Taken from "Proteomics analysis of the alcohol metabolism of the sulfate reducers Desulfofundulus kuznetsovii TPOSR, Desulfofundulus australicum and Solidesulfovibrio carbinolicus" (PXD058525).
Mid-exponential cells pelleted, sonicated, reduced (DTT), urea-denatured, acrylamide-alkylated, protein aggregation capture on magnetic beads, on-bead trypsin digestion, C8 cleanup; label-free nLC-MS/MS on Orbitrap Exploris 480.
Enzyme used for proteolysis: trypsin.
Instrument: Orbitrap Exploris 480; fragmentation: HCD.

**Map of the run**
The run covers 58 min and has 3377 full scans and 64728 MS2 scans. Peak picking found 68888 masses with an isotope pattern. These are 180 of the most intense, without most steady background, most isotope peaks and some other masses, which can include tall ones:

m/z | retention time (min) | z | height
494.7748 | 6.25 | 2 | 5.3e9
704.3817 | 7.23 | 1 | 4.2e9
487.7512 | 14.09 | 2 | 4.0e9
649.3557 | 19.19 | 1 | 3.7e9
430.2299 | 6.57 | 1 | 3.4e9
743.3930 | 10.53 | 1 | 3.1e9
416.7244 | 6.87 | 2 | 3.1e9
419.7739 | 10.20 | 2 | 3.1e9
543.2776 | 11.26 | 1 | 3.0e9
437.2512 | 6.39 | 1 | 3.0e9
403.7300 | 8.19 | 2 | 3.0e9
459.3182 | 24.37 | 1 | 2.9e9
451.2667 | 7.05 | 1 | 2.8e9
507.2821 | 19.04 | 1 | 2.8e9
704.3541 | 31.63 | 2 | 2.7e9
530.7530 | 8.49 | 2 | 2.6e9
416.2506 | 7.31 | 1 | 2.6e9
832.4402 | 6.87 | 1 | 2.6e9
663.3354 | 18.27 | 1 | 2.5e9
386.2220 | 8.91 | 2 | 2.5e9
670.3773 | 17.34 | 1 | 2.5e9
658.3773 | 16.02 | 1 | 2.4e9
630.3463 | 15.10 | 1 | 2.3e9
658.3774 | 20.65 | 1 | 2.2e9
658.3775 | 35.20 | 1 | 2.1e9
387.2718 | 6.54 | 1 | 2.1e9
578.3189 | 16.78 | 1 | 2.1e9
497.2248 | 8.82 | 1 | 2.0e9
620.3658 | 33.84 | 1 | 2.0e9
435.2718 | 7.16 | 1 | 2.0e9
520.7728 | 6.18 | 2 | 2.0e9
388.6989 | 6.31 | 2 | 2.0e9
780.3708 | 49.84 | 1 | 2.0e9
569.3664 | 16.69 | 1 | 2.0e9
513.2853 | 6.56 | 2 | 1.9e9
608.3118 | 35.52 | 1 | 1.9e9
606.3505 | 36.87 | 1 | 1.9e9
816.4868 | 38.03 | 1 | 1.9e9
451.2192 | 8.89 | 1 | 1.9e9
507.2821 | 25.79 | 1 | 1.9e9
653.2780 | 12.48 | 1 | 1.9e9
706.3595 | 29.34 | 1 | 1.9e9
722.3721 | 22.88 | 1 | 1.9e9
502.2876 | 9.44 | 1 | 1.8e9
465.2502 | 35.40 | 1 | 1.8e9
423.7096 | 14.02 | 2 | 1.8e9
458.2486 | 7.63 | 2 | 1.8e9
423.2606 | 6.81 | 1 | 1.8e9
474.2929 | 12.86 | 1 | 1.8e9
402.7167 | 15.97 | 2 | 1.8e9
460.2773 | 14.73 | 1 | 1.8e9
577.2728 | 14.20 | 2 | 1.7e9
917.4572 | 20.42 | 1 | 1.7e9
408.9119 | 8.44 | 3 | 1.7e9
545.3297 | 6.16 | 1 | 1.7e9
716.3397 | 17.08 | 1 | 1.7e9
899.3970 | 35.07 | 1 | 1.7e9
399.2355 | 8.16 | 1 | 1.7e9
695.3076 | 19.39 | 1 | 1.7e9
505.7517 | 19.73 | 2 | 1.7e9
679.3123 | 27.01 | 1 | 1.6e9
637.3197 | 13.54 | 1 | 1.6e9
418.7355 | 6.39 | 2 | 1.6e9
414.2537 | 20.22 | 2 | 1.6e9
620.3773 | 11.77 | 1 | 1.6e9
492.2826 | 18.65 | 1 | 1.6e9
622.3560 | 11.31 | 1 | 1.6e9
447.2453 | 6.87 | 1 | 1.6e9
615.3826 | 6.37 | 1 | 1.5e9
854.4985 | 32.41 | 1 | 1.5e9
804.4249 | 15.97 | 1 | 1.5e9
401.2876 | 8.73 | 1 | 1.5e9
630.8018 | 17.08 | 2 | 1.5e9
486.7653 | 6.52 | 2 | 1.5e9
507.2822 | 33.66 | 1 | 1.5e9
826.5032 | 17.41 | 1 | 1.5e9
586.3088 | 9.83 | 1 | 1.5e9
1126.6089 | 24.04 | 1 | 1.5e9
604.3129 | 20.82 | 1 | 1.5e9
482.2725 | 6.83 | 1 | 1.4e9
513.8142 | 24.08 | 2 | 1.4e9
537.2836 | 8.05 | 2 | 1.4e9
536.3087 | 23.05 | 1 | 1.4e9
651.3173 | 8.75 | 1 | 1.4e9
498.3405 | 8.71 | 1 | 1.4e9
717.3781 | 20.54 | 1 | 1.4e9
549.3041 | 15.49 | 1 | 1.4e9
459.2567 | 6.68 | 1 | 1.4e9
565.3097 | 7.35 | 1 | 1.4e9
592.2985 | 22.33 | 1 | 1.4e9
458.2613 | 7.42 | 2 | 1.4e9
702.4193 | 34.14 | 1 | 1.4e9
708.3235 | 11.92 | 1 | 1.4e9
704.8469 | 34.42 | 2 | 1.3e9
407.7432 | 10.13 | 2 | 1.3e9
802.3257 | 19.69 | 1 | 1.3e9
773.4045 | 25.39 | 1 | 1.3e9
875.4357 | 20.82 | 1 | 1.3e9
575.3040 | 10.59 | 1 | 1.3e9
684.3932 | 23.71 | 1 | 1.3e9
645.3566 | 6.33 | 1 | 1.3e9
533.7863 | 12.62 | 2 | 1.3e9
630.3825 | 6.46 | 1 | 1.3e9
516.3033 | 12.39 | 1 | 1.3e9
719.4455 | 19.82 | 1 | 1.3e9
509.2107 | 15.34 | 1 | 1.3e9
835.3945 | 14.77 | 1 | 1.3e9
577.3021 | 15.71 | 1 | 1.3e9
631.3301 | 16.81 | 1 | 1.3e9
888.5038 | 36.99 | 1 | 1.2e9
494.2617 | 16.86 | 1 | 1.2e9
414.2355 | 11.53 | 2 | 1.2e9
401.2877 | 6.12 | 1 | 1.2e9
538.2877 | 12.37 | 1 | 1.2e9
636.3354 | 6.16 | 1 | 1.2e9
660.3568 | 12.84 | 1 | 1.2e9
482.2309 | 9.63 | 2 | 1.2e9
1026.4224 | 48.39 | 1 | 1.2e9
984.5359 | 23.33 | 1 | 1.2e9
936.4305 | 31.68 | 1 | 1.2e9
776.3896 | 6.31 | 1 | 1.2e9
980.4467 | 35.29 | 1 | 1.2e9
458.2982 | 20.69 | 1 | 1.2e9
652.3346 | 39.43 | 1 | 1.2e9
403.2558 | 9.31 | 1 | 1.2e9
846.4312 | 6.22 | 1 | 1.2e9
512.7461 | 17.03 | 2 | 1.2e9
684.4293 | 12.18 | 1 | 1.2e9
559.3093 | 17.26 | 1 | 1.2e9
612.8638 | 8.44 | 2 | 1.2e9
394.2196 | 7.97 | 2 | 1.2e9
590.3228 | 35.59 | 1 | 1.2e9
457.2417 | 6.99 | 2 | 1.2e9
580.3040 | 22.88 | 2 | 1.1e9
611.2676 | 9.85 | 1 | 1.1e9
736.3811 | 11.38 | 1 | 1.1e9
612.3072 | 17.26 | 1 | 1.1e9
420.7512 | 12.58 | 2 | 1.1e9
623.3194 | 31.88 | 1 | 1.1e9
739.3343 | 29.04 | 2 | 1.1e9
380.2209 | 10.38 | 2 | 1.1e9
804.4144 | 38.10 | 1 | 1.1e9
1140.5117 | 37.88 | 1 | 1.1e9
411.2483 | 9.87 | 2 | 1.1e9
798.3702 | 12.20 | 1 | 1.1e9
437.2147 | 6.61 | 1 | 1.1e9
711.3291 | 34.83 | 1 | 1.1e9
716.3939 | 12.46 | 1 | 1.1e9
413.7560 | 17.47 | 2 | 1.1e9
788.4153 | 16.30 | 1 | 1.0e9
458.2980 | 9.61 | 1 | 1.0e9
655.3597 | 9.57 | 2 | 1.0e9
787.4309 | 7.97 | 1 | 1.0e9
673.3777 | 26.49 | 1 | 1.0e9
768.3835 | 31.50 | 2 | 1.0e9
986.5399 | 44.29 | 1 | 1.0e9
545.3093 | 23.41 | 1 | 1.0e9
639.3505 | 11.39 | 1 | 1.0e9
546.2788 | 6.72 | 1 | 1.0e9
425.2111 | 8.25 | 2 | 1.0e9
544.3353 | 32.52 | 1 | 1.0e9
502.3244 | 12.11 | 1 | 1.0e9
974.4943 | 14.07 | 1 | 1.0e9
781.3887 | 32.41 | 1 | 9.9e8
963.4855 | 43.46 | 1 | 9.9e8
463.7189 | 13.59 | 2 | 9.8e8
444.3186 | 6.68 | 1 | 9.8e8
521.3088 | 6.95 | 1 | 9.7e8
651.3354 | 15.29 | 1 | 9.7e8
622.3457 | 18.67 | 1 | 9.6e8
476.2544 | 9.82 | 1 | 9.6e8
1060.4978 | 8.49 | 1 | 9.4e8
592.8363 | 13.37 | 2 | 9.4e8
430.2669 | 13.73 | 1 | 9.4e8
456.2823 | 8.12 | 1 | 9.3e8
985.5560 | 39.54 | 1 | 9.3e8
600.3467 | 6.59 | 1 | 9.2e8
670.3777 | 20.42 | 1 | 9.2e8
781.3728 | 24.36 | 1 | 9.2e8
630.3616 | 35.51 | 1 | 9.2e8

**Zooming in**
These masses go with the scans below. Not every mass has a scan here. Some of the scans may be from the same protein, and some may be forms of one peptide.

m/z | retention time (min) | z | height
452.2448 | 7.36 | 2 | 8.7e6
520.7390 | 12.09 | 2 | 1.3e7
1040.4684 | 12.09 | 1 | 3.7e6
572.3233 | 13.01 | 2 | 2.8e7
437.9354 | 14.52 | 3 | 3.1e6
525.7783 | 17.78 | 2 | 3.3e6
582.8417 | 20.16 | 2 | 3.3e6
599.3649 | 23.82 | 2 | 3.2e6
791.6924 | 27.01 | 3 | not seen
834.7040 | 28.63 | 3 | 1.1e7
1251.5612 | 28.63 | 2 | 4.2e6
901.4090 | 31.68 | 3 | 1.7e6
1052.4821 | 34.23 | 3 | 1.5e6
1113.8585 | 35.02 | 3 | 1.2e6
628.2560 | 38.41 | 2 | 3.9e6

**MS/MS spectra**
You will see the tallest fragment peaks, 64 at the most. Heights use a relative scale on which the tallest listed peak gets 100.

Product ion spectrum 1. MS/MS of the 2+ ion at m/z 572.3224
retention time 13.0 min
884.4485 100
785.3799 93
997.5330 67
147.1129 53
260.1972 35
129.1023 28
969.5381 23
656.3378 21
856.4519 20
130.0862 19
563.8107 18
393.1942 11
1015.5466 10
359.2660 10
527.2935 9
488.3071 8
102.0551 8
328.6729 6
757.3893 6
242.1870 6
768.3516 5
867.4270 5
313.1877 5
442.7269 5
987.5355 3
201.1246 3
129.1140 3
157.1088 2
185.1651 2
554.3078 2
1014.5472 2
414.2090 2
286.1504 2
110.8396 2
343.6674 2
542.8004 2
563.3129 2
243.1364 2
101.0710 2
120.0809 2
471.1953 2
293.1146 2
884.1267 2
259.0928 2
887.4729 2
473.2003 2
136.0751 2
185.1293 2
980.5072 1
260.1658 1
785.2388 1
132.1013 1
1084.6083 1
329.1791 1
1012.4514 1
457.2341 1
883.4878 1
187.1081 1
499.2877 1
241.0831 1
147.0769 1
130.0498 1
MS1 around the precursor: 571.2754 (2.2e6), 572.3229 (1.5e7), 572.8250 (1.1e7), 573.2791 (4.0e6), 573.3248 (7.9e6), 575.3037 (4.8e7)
Peak annotations: y(1) +K 147.1129 | y(2) +L 260.1972 | y(3) +V 359.2660 | y(4) +E 488.3071 | y(8) 987.5355 | b(2) +RE 286.1504 | b(3) +Q 414.2090 | b(4) +L 527.2935 | b(5) +E 656.3378 | b(5)++ 328.6729 | b(6) +E 785.3799 | b(6)++ 393.1942 | b(7) +V 884.4485 | b(7)++ 442.7269 | b(8) +L 997.5330 | y(1)-H2O 129.1023 | y(1)-NH3 130.0862 | y(2)-H2O 242.1870 | b(6)-NH3 768.3516 | b(7)-NH3 867.4270 | b(8)-NH3 980.5072 | a(1) 129.1140 | a(6) 757.3893 | a(7) 856.4519 | a(8) 969.5381 | parent-H2O++ 563.3129 | parent-NH3++ 563.8107 | EE-H2O internal 241.0831 | LE internal 243.1364 | EE internal 259.0928 | imm Q 101.0710 | imm E 102.0551
First choice: REQLEEVLK (confidence 0.99)
Protein: RNA polymerase sigma factor SigA (sigA, A0A1M6A647, Desulfofundulus thermosubterraneus)

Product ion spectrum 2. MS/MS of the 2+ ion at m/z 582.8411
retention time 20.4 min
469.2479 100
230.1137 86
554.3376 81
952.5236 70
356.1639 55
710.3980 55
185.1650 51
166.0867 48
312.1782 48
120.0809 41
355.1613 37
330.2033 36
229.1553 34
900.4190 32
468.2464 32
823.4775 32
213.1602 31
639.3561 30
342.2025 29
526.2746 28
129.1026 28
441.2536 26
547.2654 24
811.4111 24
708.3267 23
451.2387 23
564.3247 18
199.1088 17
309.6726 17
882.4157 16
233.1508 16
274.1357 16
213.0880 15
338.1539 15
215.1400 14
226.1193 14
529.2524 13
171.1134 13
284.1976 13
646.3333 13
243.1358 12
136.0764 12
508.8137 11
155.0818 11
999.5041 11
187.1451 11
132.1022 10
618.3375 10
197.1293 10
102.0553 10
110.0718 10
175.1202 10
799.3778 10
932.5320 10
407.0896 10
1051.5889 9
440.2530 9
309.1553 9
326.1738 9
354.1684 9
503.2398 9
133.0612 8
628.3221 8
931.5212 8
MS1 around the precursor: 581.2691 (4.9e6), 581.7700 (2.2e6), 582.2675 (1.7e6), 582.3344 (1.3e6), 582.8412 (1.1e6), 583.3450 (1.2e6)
Peak annotations: y(1) +R 175.1202 | y(2) +H 312.1782 | y(4) +VD 526.2746 | y(5) +L 639.3561 | y(6) +A 710.3980 | y(7) +L 823.4775 | y(8) +E 952.5236 | y(9) +V 1051.5889 | b(2) +IV 213.1602 | b(3) +E 342.2025 | y(8)-NH3++ 468.2464 | a(2) 185.1650 | ALV internal 284.1976 | imm E 102.0553 | imm H 110.0718
First choice: IVELALVDHR (confidence 0.99)
Protein: Predicted RNA-binding protein (SAMN02745219_00572, A0A1M6C2Q7, Desulfofundulus thermosubterraneus)

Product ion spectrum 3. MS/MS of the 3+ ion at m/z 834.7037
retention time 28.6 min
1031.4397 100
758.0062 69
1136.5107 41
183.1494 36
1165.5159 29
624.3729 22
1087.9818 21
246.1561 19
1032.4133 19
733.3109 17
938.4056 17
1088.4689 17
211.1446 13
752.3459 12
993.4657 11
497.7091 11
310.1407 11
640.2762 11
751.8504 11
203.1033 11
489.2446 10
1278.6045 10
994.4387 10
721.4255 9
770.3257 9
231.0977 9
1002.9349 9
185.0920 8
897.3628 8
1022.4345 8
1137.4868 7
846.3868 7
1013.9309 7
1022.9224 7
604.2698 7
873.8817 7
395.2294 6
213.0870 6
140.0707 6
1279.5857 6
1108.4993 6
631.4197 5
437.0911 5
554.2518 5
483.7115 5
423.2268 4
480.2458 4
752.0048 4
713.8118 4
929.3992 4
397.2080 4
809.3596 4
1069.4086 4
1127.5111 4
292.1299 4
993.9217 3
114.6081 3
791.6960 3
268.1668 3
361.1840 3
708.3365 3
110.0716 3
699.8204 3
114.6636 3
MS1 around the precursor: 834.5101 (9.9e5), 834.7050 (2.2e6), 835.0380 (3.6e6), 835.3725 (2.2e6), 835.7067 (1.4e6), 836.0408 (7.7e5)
Peak annotations: y(2) +AR 246.1561 | y(3) +D 361.1840 | y(4) +Q 489.2446 | y(5) +D 604.2698 | y(6) +E 733.3109 | y(7) +I 846.3868 | y(8) +F 993.4657 | y(9) +D 1108.4993 | y(10) +G 1165.5159 | y(11) +L 1278.6045 | y(12)++ +H 708.3365 | y(13)++ +S 751.8504 | y(14)++ +D 809.3596 | y(15)++ +E 873.8817 | y(16)++ +E 938.4056 | y(17)++ +E 1002.9349 | y(18)++ +G 1031.4397 | y(19)++ +I 1087.9818 | y(20)++ +P 1136.5107 | y(20)+++ 758.0062 | b(2) +ET 231.0977 | y(12)-NH3++ 699.8204 | y(16)-H2O++ 929.3992 | y(17)-H2O++ 993.9217 | y(18)-H2O++ 1022.4345 | y(18)-NH3++ 1022.9224 | y(20)-H2O++ 1127.5111 | b(2)-H2O 213.0870 | b(3)-H2O 310.1407 | b(4)-H2O 423.2268 | b(5)-H2O 480.2458 | a(2) 203.1033 | PI-CO internal 183.1494 | PI internal 211.1446 | PIG internal 268.1668 | PIGE internal 397.2080 | imm H 110.0716 | y(13)++ isotope 752.3459
First choice: ETPIGEEEDSHLGDFIEDQDAR (confidence 0.99)
Protein: RNA polymerase sigma factor SigA (sigA, A0A1M6A647, Desulfofundulus thermosubterraneus)

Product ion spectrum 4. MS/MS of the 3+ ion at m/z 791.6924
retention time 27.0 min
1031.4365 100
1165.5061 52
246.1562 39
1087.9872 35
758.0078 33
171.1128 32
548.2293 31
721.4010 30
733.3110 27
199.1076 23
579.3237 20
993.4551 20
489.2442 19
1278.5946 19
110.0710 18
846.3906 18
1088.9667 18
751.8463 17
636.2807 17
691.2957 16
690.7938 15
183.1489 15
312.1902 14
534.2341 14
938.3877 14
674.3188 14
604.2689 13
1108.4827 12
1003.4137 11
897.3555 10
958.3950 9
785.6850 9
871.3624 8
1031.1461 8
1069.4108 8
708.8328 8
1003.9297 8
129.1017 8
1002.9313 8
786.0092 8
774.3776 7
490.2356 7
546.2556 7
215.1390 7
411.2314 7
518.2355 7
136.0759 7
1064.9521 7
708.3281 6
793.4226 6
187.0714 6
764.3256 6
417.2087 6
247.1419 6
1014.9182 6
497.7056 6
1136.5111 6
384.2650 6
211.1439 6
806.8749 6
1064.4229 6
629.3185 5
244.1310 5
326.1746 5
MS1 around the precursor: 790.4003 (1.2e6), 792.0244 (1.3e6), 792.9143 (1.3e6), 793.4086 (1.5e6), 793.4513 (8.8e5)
Against scan 3, this peptide measures about 129.03 Da lighter. The peaks in common include scan 3's y(11), y(12)++, y(13)++, y(16)++, y(17)++, y(18)++, y(19)++ and y(20)++.
Peak annotations: y(2) +AR 246.1562 | y(4) +QD 489.2442 | y(5) +D 604.2689 | y(6) +E 733.3110 | y(7) +I 846.3906 | y(8) +F 993.4551 | y(9) +D 1108.4827 | y(10) +G 1165.5061 | y(11) +L 1278.5946 | y(12)++ +H 708.3281 | y(13)++ +S 751.8463 | y(16)++ +EED 938.3877 | y(17)++ +E 1002.9313 | y(18)++ +G 1031.4365 | y(19)++ +I 1087.9872 | y(20)++ +P 1136.5111 | b(2) +TP 199.1076 | b(3) +I 312.1902 | b(8) 871.3624 | b(9) +S 958.3950 | b(10)++ +H 548.2293 | b(13)++ +LGD 690.7938 | b(14)++ +F 764.3256 | a(2) 171.1128 | parent-H2O+++ 785.6850 | parent-NH3+++ 786.0092 | PI-CO internal 183.1489 | GE internal 187.0714 | PI internal 211.1439 | imm H 110.0710 | b(13)++ isotope 691.2957 | y(12)++ isotope 708.8328
First choice: TPIGEEEDSHLGDFIEDQDAR (confidence 0.99)
Protein: RNA polymerase sigma factor SigA (sigA, A0A1M6A647, Desulfofundulus thermosubterraneus)

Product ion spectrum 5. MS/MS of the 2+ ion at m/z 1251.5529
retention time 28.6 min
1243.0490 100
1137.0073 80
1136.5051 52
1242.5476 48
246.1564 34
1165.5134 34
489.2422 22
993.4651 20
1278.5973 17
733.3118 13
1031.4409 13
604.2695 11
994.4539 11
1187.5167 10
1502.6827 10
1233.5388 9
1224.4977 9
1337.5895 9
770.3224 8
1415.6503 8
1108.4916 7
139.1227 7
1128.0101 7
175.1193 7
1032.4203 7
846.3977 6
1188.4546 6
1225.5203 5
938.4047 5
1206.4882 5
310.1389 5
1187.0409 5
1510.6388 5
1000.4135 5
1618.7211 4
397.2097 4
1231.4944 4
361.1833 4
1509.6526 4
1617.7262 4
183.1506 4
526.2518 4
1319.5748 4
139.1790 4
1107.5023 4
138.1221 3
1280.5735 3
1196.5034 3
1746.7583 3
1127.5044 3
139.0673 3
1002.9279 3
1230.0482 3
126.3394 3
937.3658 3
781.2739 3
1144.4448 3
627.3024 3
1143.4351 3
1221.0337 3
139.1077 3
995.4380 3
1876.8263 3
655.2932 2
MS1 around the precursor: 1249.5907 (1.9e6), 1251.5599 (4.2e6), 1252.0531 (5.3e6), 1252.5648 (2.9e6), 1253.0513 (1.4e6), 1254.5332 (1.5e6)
The same neutral mass as scan 3, at another charge and at about the same time. The peaks in common include that scan's y(8), y(9), y(10), y(11), y(16)++, y(17)++, y(18)++ and y(20)++.
Peak annotations: y(1) +R 175.1193 | y(2) +A 246.1564 | y(3) +D 361.1833 | y(4) +Q 489.2422 | y(5) +D 604.2695 | y(6) +E 733.3118 | y(7) +I 846.3977 | y(8) +F 993.4651 | y(9) +D 1108.4916 | y(10) +G 1165.5134 | y(11) +L 1278.5973 | y(12) +H 1415.6503 | y(13) +S 1502.6827 | y(14) +D 1617.7262 | y(15) +E 1746.7583 | y(16)++ +E 938.4047 | y(17)++ +E 1002.9279 | y(18)++ +G 1031.4409 | y(20)++ +PI 1136.5051 | b(6) 627.3024 | b(9) +EED 1000.4135 | b(11) +SH 1224.4977 | b(12) +L 1337.5895 | y(20)-H2O++ 1127.5044 | b(3)-H2O 310.1389 | b(11)-H2O 1206.4882 | b(12)-H2O 1319.5748 | a(11) 1196.5034 | parent-H2O++ 1242.5476 | PIGE internal 397.2097 | PIGEE internal 526.2518 | PIGEEE internal 655.2932 | y(20)-H2O++ isotope 1128.0101 | y(20)++ isotope 1137.0073 | parent-H2O++ isotope 1243.0490 | y(14) isotope 1618.7211
First choice: ETPIGEEEDSHLGDFIEDQDAR (confidence 0.99)
Protein: RNA polymerase sigma factor SigA (sigA, A0A1M6A647, Desulfofundulus thermosubterraneus)

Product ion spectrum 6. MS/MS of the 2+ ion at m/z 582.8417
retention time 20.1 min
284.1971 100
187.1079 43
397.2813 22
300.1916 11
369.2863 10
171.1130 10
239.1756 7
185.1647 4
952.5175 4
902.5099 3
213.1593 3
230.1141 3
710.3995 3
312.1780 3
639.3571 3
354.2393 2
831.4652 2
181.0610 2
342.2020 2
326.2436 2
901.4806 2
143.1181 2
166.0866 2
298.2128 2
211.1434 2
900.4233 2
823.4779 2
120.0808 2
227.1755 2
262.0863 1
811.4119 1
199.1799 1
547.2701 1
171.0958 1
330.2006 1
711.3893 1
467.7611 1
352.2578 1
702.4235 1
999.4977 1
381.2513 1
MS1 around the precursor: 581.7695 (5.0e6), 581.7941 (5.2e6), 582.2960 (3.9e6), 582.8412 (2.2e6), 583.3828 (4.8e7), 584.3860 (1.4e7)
The same precursor as scan 2 and at about the same time. The peaks in common include that scan's b(2), b(3), y(2), y(5), y(6), y(7) and y(8).
Peak annotations: y(2) +HR 312.1780 | y(5) +LVD 639.3571 | y(6) +A 710.3995 | y(7) +L 823.4779 | y(8) +E 952.5175 | b(2) +IV 213.1593 | b(3) +E 342.2020 | y(8)-H2O++ 467.7611 | a(2) 185.1647
First choice: IVELALVDHR (confidence 0.90)
Protein: Predicted RNA-binding protein (SAMN02745219_00572, A0A1M6C2Q7, Desulfofundulus thermosubterraneus)

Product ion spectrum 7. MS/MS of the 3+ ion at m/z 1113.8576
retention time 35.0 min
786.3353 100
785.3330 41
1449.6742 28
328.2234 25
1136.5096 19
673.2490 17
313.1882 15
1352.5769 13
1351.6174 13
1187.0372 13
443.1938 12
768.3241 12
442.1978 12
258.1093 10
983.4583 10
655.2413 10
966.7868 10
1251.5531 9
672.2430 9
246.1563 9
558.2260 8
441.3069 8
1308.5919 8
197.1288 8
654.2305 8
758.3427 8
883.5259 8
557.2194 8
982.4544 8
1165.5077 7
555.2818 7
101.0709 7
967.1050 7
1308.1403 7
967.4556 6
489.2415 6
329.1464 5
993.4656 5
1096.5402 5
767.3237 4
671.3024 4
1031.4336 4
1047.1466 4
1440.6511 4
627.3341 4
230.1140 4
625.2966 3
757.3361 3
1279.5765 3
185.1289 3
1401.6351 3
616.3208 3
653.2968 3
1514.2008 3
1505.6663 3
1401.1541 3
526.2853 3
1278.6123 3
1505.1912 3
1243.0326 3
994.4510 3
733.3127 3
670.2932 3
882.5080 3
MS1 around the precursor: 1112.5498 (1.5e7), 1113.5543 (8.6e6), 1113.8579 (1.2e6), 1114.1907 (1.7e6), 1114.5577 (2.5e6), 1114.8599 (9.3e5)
Relative to scan 5, this peptide measures about 837.46 Da heavier. Shared peaks include that scan's y(2), y(4), y(6), y(8), y(10), y(11), y(18)++ and y(20)++.
Peak annotations: y(2) +AR 246.1563 | y(4) +QD 489.2415 | y(6) +ED 733.3127 | y(8) +FI 993.4656 | y(10) +GD 1165.5077 | y(11) +L 1278.6123 | y(18)++ 1031.4336 | y(20)++ +PI 1136.5096 | y(21)++ +T 1187.0372 | y(22)++ +E 1251.5531 | y(24)++ +SL 1351.6174 | y(25)++ +V 1401.1541 | y(26)++ +P 1449.6742 | y(27)++ +E 1514.2008 | b(2) +IA 185.1289 | b(3) +Q 313.1882 | y(22)-NH3++ 1243.0326 | y(26)-H2O++ 1440.6511 | y(27)-H2O++ 1505.1912 | y(27)-NH3++ 1505.6663 | AQE internal 329.1464 | PVSLE internal 526.2853 | PVSLET internal 627.3341 | imm Q 101.0709
First choice: IAQEPVSLETPIGEEEDSHLGDFIEDQDAR (confidence 0.99)
Protein: RNA polymerase sigma factor SigA (sigA, A0A1M6A647, Desulfofundulus thermosubterraneus)

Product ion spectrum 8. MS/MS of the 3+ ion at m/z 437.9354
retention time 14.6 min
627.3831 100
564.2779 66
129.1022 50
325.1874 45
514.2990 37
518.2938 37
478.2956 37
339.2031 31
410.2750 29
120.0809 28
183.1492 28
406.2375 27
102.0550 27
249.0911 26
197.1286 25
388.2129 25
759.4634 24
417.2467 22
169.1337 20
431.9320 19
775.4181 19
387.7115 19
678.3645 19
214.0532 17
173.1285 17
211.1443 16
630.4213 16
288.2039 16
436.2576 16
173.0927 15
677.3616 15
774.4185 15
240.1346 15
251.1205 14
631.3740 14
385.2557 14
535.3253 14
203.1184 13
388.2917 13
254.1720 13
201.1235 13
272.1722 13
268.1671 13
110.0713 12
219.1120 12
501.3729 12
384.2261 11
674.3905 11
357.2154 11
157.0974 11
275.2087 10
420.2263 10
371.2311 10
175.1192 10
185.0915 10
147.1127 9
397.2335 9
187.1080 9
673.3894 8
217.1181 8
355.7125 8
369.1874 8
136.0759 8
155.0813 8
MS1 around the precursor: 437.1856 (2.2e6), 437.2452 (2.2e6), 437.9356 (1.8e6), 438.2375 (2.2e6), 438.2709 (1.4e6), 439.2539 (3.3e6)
Peak annotations: y(1) +K 147.1127 | y(2) +K 275.2087 | y(3) +L 388.2917 | y(4) +I 501.3729 | y(5) +E 630.4213 | y(6) +E 759.4634 | y(8)++ +PV 478.2956 | b(3) +EKV 357.2154 | y(1)-H2O 129.1022 | y(6)-H2O++ 371.2311 | b(2)-H2O 240.1346 | b(3)-H2O 339.2031 | b(4)-H2O 436.2576 | b(5)-H2O 535.3253 | b(5)-H2O++ 268.1671 | a(1) 102.0550 | parent-H2O+++ 431.9320
First choice: EKVPVEEILKK (confidence 0.99)
Protein: Phosphomethylpyrimidine synthase (thiC, A0A1M6JLY2, Desulfofundulus thermosubterraneus)

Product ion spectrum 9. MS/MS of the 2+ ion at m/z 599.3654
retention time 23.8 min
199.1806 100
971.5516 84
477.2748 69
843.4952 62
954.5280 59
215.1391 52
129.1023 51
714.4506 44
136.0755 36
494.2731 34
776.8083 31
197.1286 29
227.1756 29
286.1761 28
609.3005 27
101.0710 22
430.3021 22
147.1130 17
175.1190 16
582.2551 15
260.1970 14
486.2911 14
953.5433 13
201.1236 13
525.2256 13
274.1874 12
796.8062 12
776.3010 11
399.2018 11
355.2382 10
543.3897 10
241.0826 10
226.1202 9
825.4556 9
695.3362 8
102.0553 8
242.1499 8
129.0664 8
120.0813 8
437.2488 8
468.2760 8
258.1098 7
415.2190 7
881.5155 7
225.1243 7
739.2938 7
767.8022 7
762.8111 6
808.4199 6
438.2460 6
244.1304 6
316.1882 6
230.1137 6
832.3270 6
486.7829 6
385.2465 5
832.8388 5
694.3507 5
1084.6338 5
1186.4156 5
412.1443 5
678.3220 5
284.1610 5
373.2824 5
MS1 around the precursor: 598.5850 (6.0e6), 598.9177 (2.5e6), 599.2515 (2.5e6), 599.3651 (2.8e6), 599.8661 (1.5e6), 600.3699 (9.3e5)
Peak annotations: y(1) +K 147.1130 | y(2) +I 260.1970 | y(3) +L 373.2824 | y(4) +G 430.3021 | y(5) +L 543.3897 | y(7) +GN 714.4506 | y(8) +E 843.4952 | y(9) +Q 971.5516 | y(10) +I 1084.6338 | b(2) +LI 227.1756 | b(3) +Q 355.2382 | b(8) 825.4556 | y(1)-H2O 129.1023 | y(9)-H2O 953.5433 | y(9)-NH3 954.5280 | y(9)-H2O++ 477.2748 | b(8)-NH3 808.4199 | a(2) 199.1806 | QE-CO internal 230.1137 | IQ internal 242.1499 | QE internal 258.1098 | imm Q 101.0710 | imm E 102.0553
First choice: LIQEGNLGLIK (confidence 0.99)
Protein: RNA polymerase sigma factor SigA (sigA, A0A1M6A647, Desulfofundulus thermosubterraneus)

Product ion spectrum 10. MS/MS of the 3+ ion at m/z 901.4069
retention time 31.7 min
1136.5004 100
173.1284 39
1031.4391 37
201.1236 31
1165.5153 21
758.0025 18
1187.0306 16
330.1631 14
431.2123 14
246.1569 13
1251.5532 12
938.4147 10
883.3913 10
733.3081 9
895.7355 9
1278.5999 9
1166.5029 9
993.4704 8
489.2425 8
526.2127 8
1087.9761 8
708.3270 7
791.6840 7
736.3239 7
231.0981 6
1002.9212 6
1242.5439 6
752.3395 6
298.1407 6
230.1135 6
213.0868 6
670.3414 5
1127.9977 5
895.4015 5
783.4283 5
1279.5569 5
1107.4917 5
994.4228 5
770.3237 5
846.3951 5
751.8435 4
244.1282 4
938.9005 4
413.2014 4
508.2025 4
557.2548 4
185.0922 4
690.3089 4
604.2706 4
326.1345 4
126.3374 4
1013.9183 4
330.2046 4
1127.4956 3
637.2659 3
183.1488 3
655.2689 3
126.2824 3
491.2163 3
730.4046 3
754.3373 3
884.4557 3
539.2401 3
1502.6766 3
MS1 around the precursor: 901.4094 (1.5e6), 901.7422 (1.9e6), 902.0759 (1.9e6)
Against scan 5, this peptide measures about 200.11 Da heavier. Shared peaks include that scan's y(8), y(10), y(11), y(13), y(16)++, y(17)++, y(18)++ and y(20)++.
Peak annotations: y(2) +AR 246.1569 | y(4) +QD 489.2425 | y(5) +D 604.2706 | y(6) +E 733.3081 | y(7) +I 846.3951 | y(8) +F 993.4704 | y(10) +GD 1165.5153 | y(11) +L 1278.5999 | y(12)++ +H 708.3270 | y(13) +S 1502.6766 | y(13)++ 751.8435 | y(16)++ +EED 938.4147 | y(17)++ +E 1002.9212 | y(18)++ +G 1031.4391 | y(19)++ +I 1087.9761 | y(20)++ +P 1136.5004 | y(21)++ +T 1187.0306 | y(21)+++ 791.6840 | y(22)++ +E 1251.5532 | b(2) +SL 201.1236 | b(3) +E 330.1631 | b(4) +T 431.2123 | b(20)++ 1107.4917 | y(17)-NH3++ 994.4228 | y(20)-H2O++ 1127.4956 | y(20)-NH3++ 1127.9977 | y(22)-H2O++ 1242.5439 | b(4)-H2O 413.2014 | a(2) 173.1284 | parent-H2O+++ 895.4015 | parent-NH3+++ 895.7355 | ET-H2O internal 213.0868 | ET internal 231.0981 | y(13)++ isotope 752.3395
First choice: SLETPIGEEEDSHLGDFIEDQDAR (confidence 0.99)
Protein: RNA polymerase sigma factor SigA (sigA, A0A1M6A647, Desulfofundulus thermosubterraneus)

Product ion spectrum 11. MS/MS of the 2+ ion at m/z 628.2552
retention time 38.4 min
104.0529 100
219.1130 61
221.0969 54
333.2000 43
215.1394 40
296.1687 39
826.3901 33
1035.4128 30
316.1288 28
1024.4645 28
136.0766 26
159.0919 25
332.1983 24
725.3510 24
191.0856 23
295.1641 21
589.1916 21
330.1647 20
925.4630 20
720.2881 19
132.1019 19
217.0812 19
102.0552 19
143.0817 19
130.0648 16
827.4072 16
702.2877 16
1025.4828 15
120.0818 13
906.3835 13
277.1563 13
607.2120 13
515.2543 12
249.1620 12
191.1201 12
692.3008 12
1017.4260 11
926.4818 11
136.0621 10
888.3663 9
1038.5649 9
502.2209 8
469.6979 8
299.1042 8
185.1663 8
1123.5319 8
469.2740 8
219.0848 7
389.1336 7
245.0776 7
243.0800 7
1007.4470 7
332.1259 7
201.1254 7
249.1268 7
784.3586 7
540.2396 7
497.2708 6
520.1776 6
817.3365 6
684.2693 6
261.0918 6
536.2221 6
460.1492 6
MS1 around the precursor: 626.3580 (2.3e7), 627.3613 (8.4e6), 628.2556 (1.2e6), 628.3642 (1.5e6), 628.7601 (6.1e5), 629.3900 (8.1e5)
Peak annotations: y(2) +MA 221.0969 | y(4) +WE 536.2221 | b(2) +SM 219.0848 | b(6) 607.2120 | b(7) +I 720.2881 | b(8) +W 906.3835 | b(9) +E 1035.4128 | y(3)-H2O 332.1259 | b(5)-H2O 460.1492 | b(6)-H2O 589.1916 | b(7)-H2O 702.2877 | b(8)-H2O 888.3663 | b(9)-H2O 1017.4260 | a(2) 191.0856 | a(7) 692.3008 | GSDE internal 389.1336 | imm E 102.0552 | imm M 104.0529 | imm W 159.0919
First choice: SMGSDEIWEMA (confidence 0.70)
Protein: Threonine--tRNA ligase (thrS, A0A1M5BZY4, Desulfofundulus australicus), if the peptide is right

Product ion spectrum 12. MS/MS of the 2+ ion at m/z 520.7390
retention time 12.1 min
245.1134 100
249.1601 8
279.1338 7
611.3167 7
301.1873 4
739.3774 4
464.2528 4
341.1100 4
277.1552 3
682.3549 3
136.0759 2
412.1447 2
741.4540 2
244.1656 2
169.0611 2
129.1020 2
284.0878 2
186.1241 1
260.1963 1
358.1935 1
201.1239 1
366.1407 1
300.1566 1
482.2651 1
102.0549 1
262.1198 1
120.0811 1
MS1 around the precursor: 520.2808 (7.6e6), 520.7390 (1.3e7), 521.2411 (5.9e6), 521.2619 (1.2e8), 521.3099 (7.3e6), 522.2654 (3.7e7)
Peak annotations: y(2) +PK 244.1656 | y(3) +G 301.1873 | y(4) +Y 464.2528 | y(5) +F 611.3167 | y(6) +A 682.3549 | y(7) +G 739.3774 | y(1)-H2O 129.1020 | b(2)-H2O 169.0611 | b(3)-H2O 284.0878 | b(4)-H2O 341.1100 | b(5)-H2O 412.1447 | a(1) 102.0549 | imm F 120.0811 | imm Y 136.0759
First choice: EGDGAFYGPK (confidence 0.99)
Protein: Threonine--tRNA ligase (thrS, A0A1M5BZY4, Desulfofundulus australicus)

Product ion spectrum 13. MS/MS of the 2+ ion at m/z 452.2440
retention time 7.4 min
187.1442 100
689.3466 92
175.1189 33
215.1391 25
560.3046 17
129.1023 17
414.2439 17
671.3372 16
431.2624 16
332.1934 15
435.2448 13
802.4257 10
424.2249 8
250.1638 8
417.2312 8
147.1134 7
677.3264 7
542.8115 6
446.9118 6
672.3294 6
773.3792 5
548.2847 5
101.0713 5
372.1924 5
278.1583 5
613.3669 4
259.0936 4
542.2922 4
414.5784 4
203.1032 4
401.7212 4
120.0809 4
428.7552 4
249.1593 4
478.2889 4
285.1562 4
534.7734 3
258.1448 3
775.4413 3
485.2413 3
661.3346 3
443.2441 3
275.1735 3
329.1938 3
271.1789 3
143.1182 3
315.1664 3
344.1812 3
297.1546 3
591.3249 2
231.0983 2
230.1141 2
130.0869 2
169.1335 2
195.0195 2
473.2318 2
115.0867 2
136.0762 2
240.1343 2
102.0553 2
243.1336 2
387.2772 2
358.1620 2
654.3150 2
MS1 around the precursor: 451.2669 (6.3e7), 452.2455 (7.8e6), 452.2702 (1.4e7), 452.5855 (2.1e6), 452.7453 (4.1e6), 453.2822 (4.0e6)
Peak annotations: y(1) +K 147.1134 | y(2) +Q 275.1735 | y(3) +G 332.1934 | y(4) +V 431.2624 | y(5) +E 560.3046 | y(6) +E 689.3466 | y(7) +L 802.4257 | y(7)++ 401.7212 | b(2) +TL 215.1391 | b(3) +E 344.1812 | b(4) +E 473.2318 | y(1)-H2O 129.1023 | y(1)-NH3 130.0869 | y(2)-NH3 258.1448 | y(3)-NH3 315.1664 | y(5)-H2O 542.2922 | y(6)-H2O 671.3372 | y(6)-NH3 672.3294 | a(2) 187.1442 | parent-H2O++ 443.2441 | EE-CO internal 231.0983 | LE internal 243.1336 | EE internal 259.0936 | VGQ internal 285.1562 | EEV internal 358.1620 | imm Q 101.0713 | imm E 102.0553
First choice: TLEEVGQK (confidence 0.99)
Protein: RNA polymerase sigma factor SigA (sigA, A0A1M6A647, Desulfofundulus thermosubterraneus)

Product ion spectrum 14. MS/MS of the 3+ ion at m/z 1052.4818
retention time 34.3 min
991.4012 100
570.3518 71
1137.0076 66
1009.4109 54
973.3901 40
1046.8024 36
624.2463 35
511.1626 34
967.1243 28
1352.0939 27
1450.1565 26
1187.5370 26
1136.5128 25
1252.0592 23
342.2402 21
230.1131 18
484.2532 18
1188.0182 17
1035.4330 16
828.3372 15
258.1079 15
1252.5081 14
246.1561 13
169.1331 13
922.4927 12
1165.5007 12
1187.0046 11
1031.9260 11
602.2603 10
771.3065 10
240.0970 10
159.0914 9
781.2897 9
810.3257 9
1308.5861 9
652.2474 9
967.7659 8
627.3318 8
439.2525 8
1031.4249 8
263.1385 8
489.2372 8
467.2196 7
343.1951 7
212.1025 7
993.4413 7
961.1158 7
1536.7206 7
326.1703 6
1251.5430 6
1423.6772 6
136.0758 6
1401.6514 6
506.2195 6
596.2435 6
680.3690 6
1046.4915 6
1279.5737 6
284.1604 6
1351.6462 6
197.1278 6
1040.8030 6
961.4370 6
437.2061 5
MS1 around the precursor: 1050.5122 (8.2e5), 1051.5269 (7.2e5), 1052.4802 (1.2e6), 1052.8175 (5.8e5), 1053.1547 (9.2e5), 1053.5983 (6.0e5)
Relative to scan 7, the neutral mass is about 184.13 Da lighter. Recurring here: scan 7's y(2), y(4), y(10), y(18)++, y(20)++ and y(22)++.
Peak annotations: y(2) +AR 246.1561 | y(4) +QD 489.2372 | y(8) 993.4413 | y(10) +GD 1165.5007 | y(18)++ 1031.4249 | y(20)++ +PI 1136.5128 | y(21)++ +T 1187.0046 | y(22)++ +E 1251.5430 | b(2) +QE 258.1079 | b(2)-H2O 240.0970 | b(4)-NH3 437.2061 | a(2) 230.1131 | parent-H2O+++ 1046.4915 | parent-NH3+++ 1046.8024 | y(18)++ isotope 1031.9260 | y(20)++ isotope 1137.0076
First choice: QEPVSLETPIGEEEDSHLGDFIEDQDAR (confidence 0.90)
Protein: RNA polymerase sigma factor SigA (sigA, A0A1M6A647, Desulfofundulus thermosubterraneus)

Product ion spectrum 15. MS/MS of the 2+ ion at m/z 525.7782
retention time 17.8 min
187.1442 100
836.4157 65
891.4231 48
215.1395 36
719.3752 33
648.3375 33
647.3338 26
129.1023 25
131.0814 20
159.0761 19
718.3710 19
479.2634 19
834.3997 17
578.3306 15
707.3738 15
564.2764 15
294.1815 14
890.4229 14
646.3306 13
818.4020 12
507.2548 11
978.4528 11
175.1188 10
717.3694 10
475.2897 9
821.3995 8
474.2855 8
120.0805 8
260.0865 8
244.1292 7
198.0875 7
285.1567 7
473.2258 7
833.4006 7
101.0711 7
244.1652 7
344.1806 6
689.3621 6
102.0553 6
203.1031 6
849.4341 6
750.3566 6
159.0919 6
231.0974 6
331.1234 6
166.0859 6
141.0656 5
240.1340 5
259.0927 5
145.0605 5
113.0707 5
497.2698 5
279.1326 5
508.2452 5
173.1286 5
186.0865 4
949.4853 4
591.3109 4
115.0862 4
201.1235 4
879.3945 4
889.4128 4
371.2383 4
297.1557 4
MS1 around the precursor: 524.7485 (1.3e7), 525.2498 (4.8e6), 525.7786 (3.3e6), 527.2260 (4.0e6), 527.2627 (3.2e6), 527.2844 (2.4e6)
Relative to scan 13, this peptide measures about 147.07 Da heavier. Recurring here: that scan's b(2), b(3) and b(4). Shifted by that mass: that scan's y(1) to 294.1815 (y(2) here), y(3) to 479.2634 (y(4) here), y(4) to 578.3306 (y(5) here), y(5) to 707.3738 (y(6) here), y(6) to 836.4157 (y(7) here).
Peak annotations: y(1) +F 166.0859 | y(2) +K 294.1815 | y(4) +GQ 479.2634 | y(4)++ 240.1340 | y(5) +V 578.3306 | y(6) +E 707.3738 | y(7) +E 836.4157 | b(2) +TL 215.1395 | b(3) +E 344.1806 | b(4) +E 473.2258 | y(6)-H2O 689.3621 | y(7)-H2O 818.4020 | a(2) 187.1442 | VGQ internal 285.1567 | imm Q 101.0711 | imm E 102.0553 | imm F 120.0805
First choice: TLEEVGQKF (confidence 0.99)
Protein: RNA polymerase sigma factor SigA (sigA, A0A1M6A647, Desulfofundulus thermosubterraneus)

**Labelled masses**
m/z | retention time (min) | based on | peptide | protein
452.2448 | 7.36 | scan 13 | TLEEVGQK | sigA
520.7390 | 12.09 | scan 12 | EGDGAFYGPK | thrS
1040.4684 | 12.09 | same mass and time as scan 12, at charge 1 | EGDGAFYGPK | thrS
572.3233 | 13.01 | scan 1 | REQLEEVLK | sigA
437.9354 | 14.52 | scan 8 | EKVPVEEILKK | thiC
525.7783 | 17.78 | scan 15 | TLEEVGQKF | sigA
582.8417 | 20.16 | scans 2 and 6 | IVELALVDHR | Predicted RNA-binding protein (A0A1M6C2Q7)
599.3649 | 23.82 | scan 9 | LIQEGNLGLIK | sigA
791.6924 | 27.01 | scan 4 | TPIGEEEDSHLGDFIEDQDAR | sigA
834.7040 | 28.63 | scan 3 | ETPIGEEEDSHLGDFIEDQDAR | sigA
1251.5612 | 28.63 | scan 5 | ETPIGEEEDSHLGDFIEDQDAR | sigA
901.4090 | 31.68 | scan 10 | SLETPIGEEEDSHLGDFIEDQDAR | sigA
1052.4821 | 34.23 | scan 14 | QEPVSLETPIGEEEDSHLGDFIEDQDAR | sigA
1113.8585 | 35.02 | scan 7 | IAQEPVSLETPIGEEEDSHLGDFIEDQDAR | sigA
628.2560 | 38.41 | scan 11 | SMGSDEIWEMA (uncertain) | thrS, if the peptide is right

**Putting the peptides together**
- Scans 1, 3, 4, 5, 7, 9, 10, 13, 14 and 15: 9 peptides of RNA polymerase sigma factor SigA (sigA, A0A1M6A647, Desulfofundulus thermosubterraneus). These scans cover residues 155-165, 251-280, 292-300 and 323-331 of its 363 residues.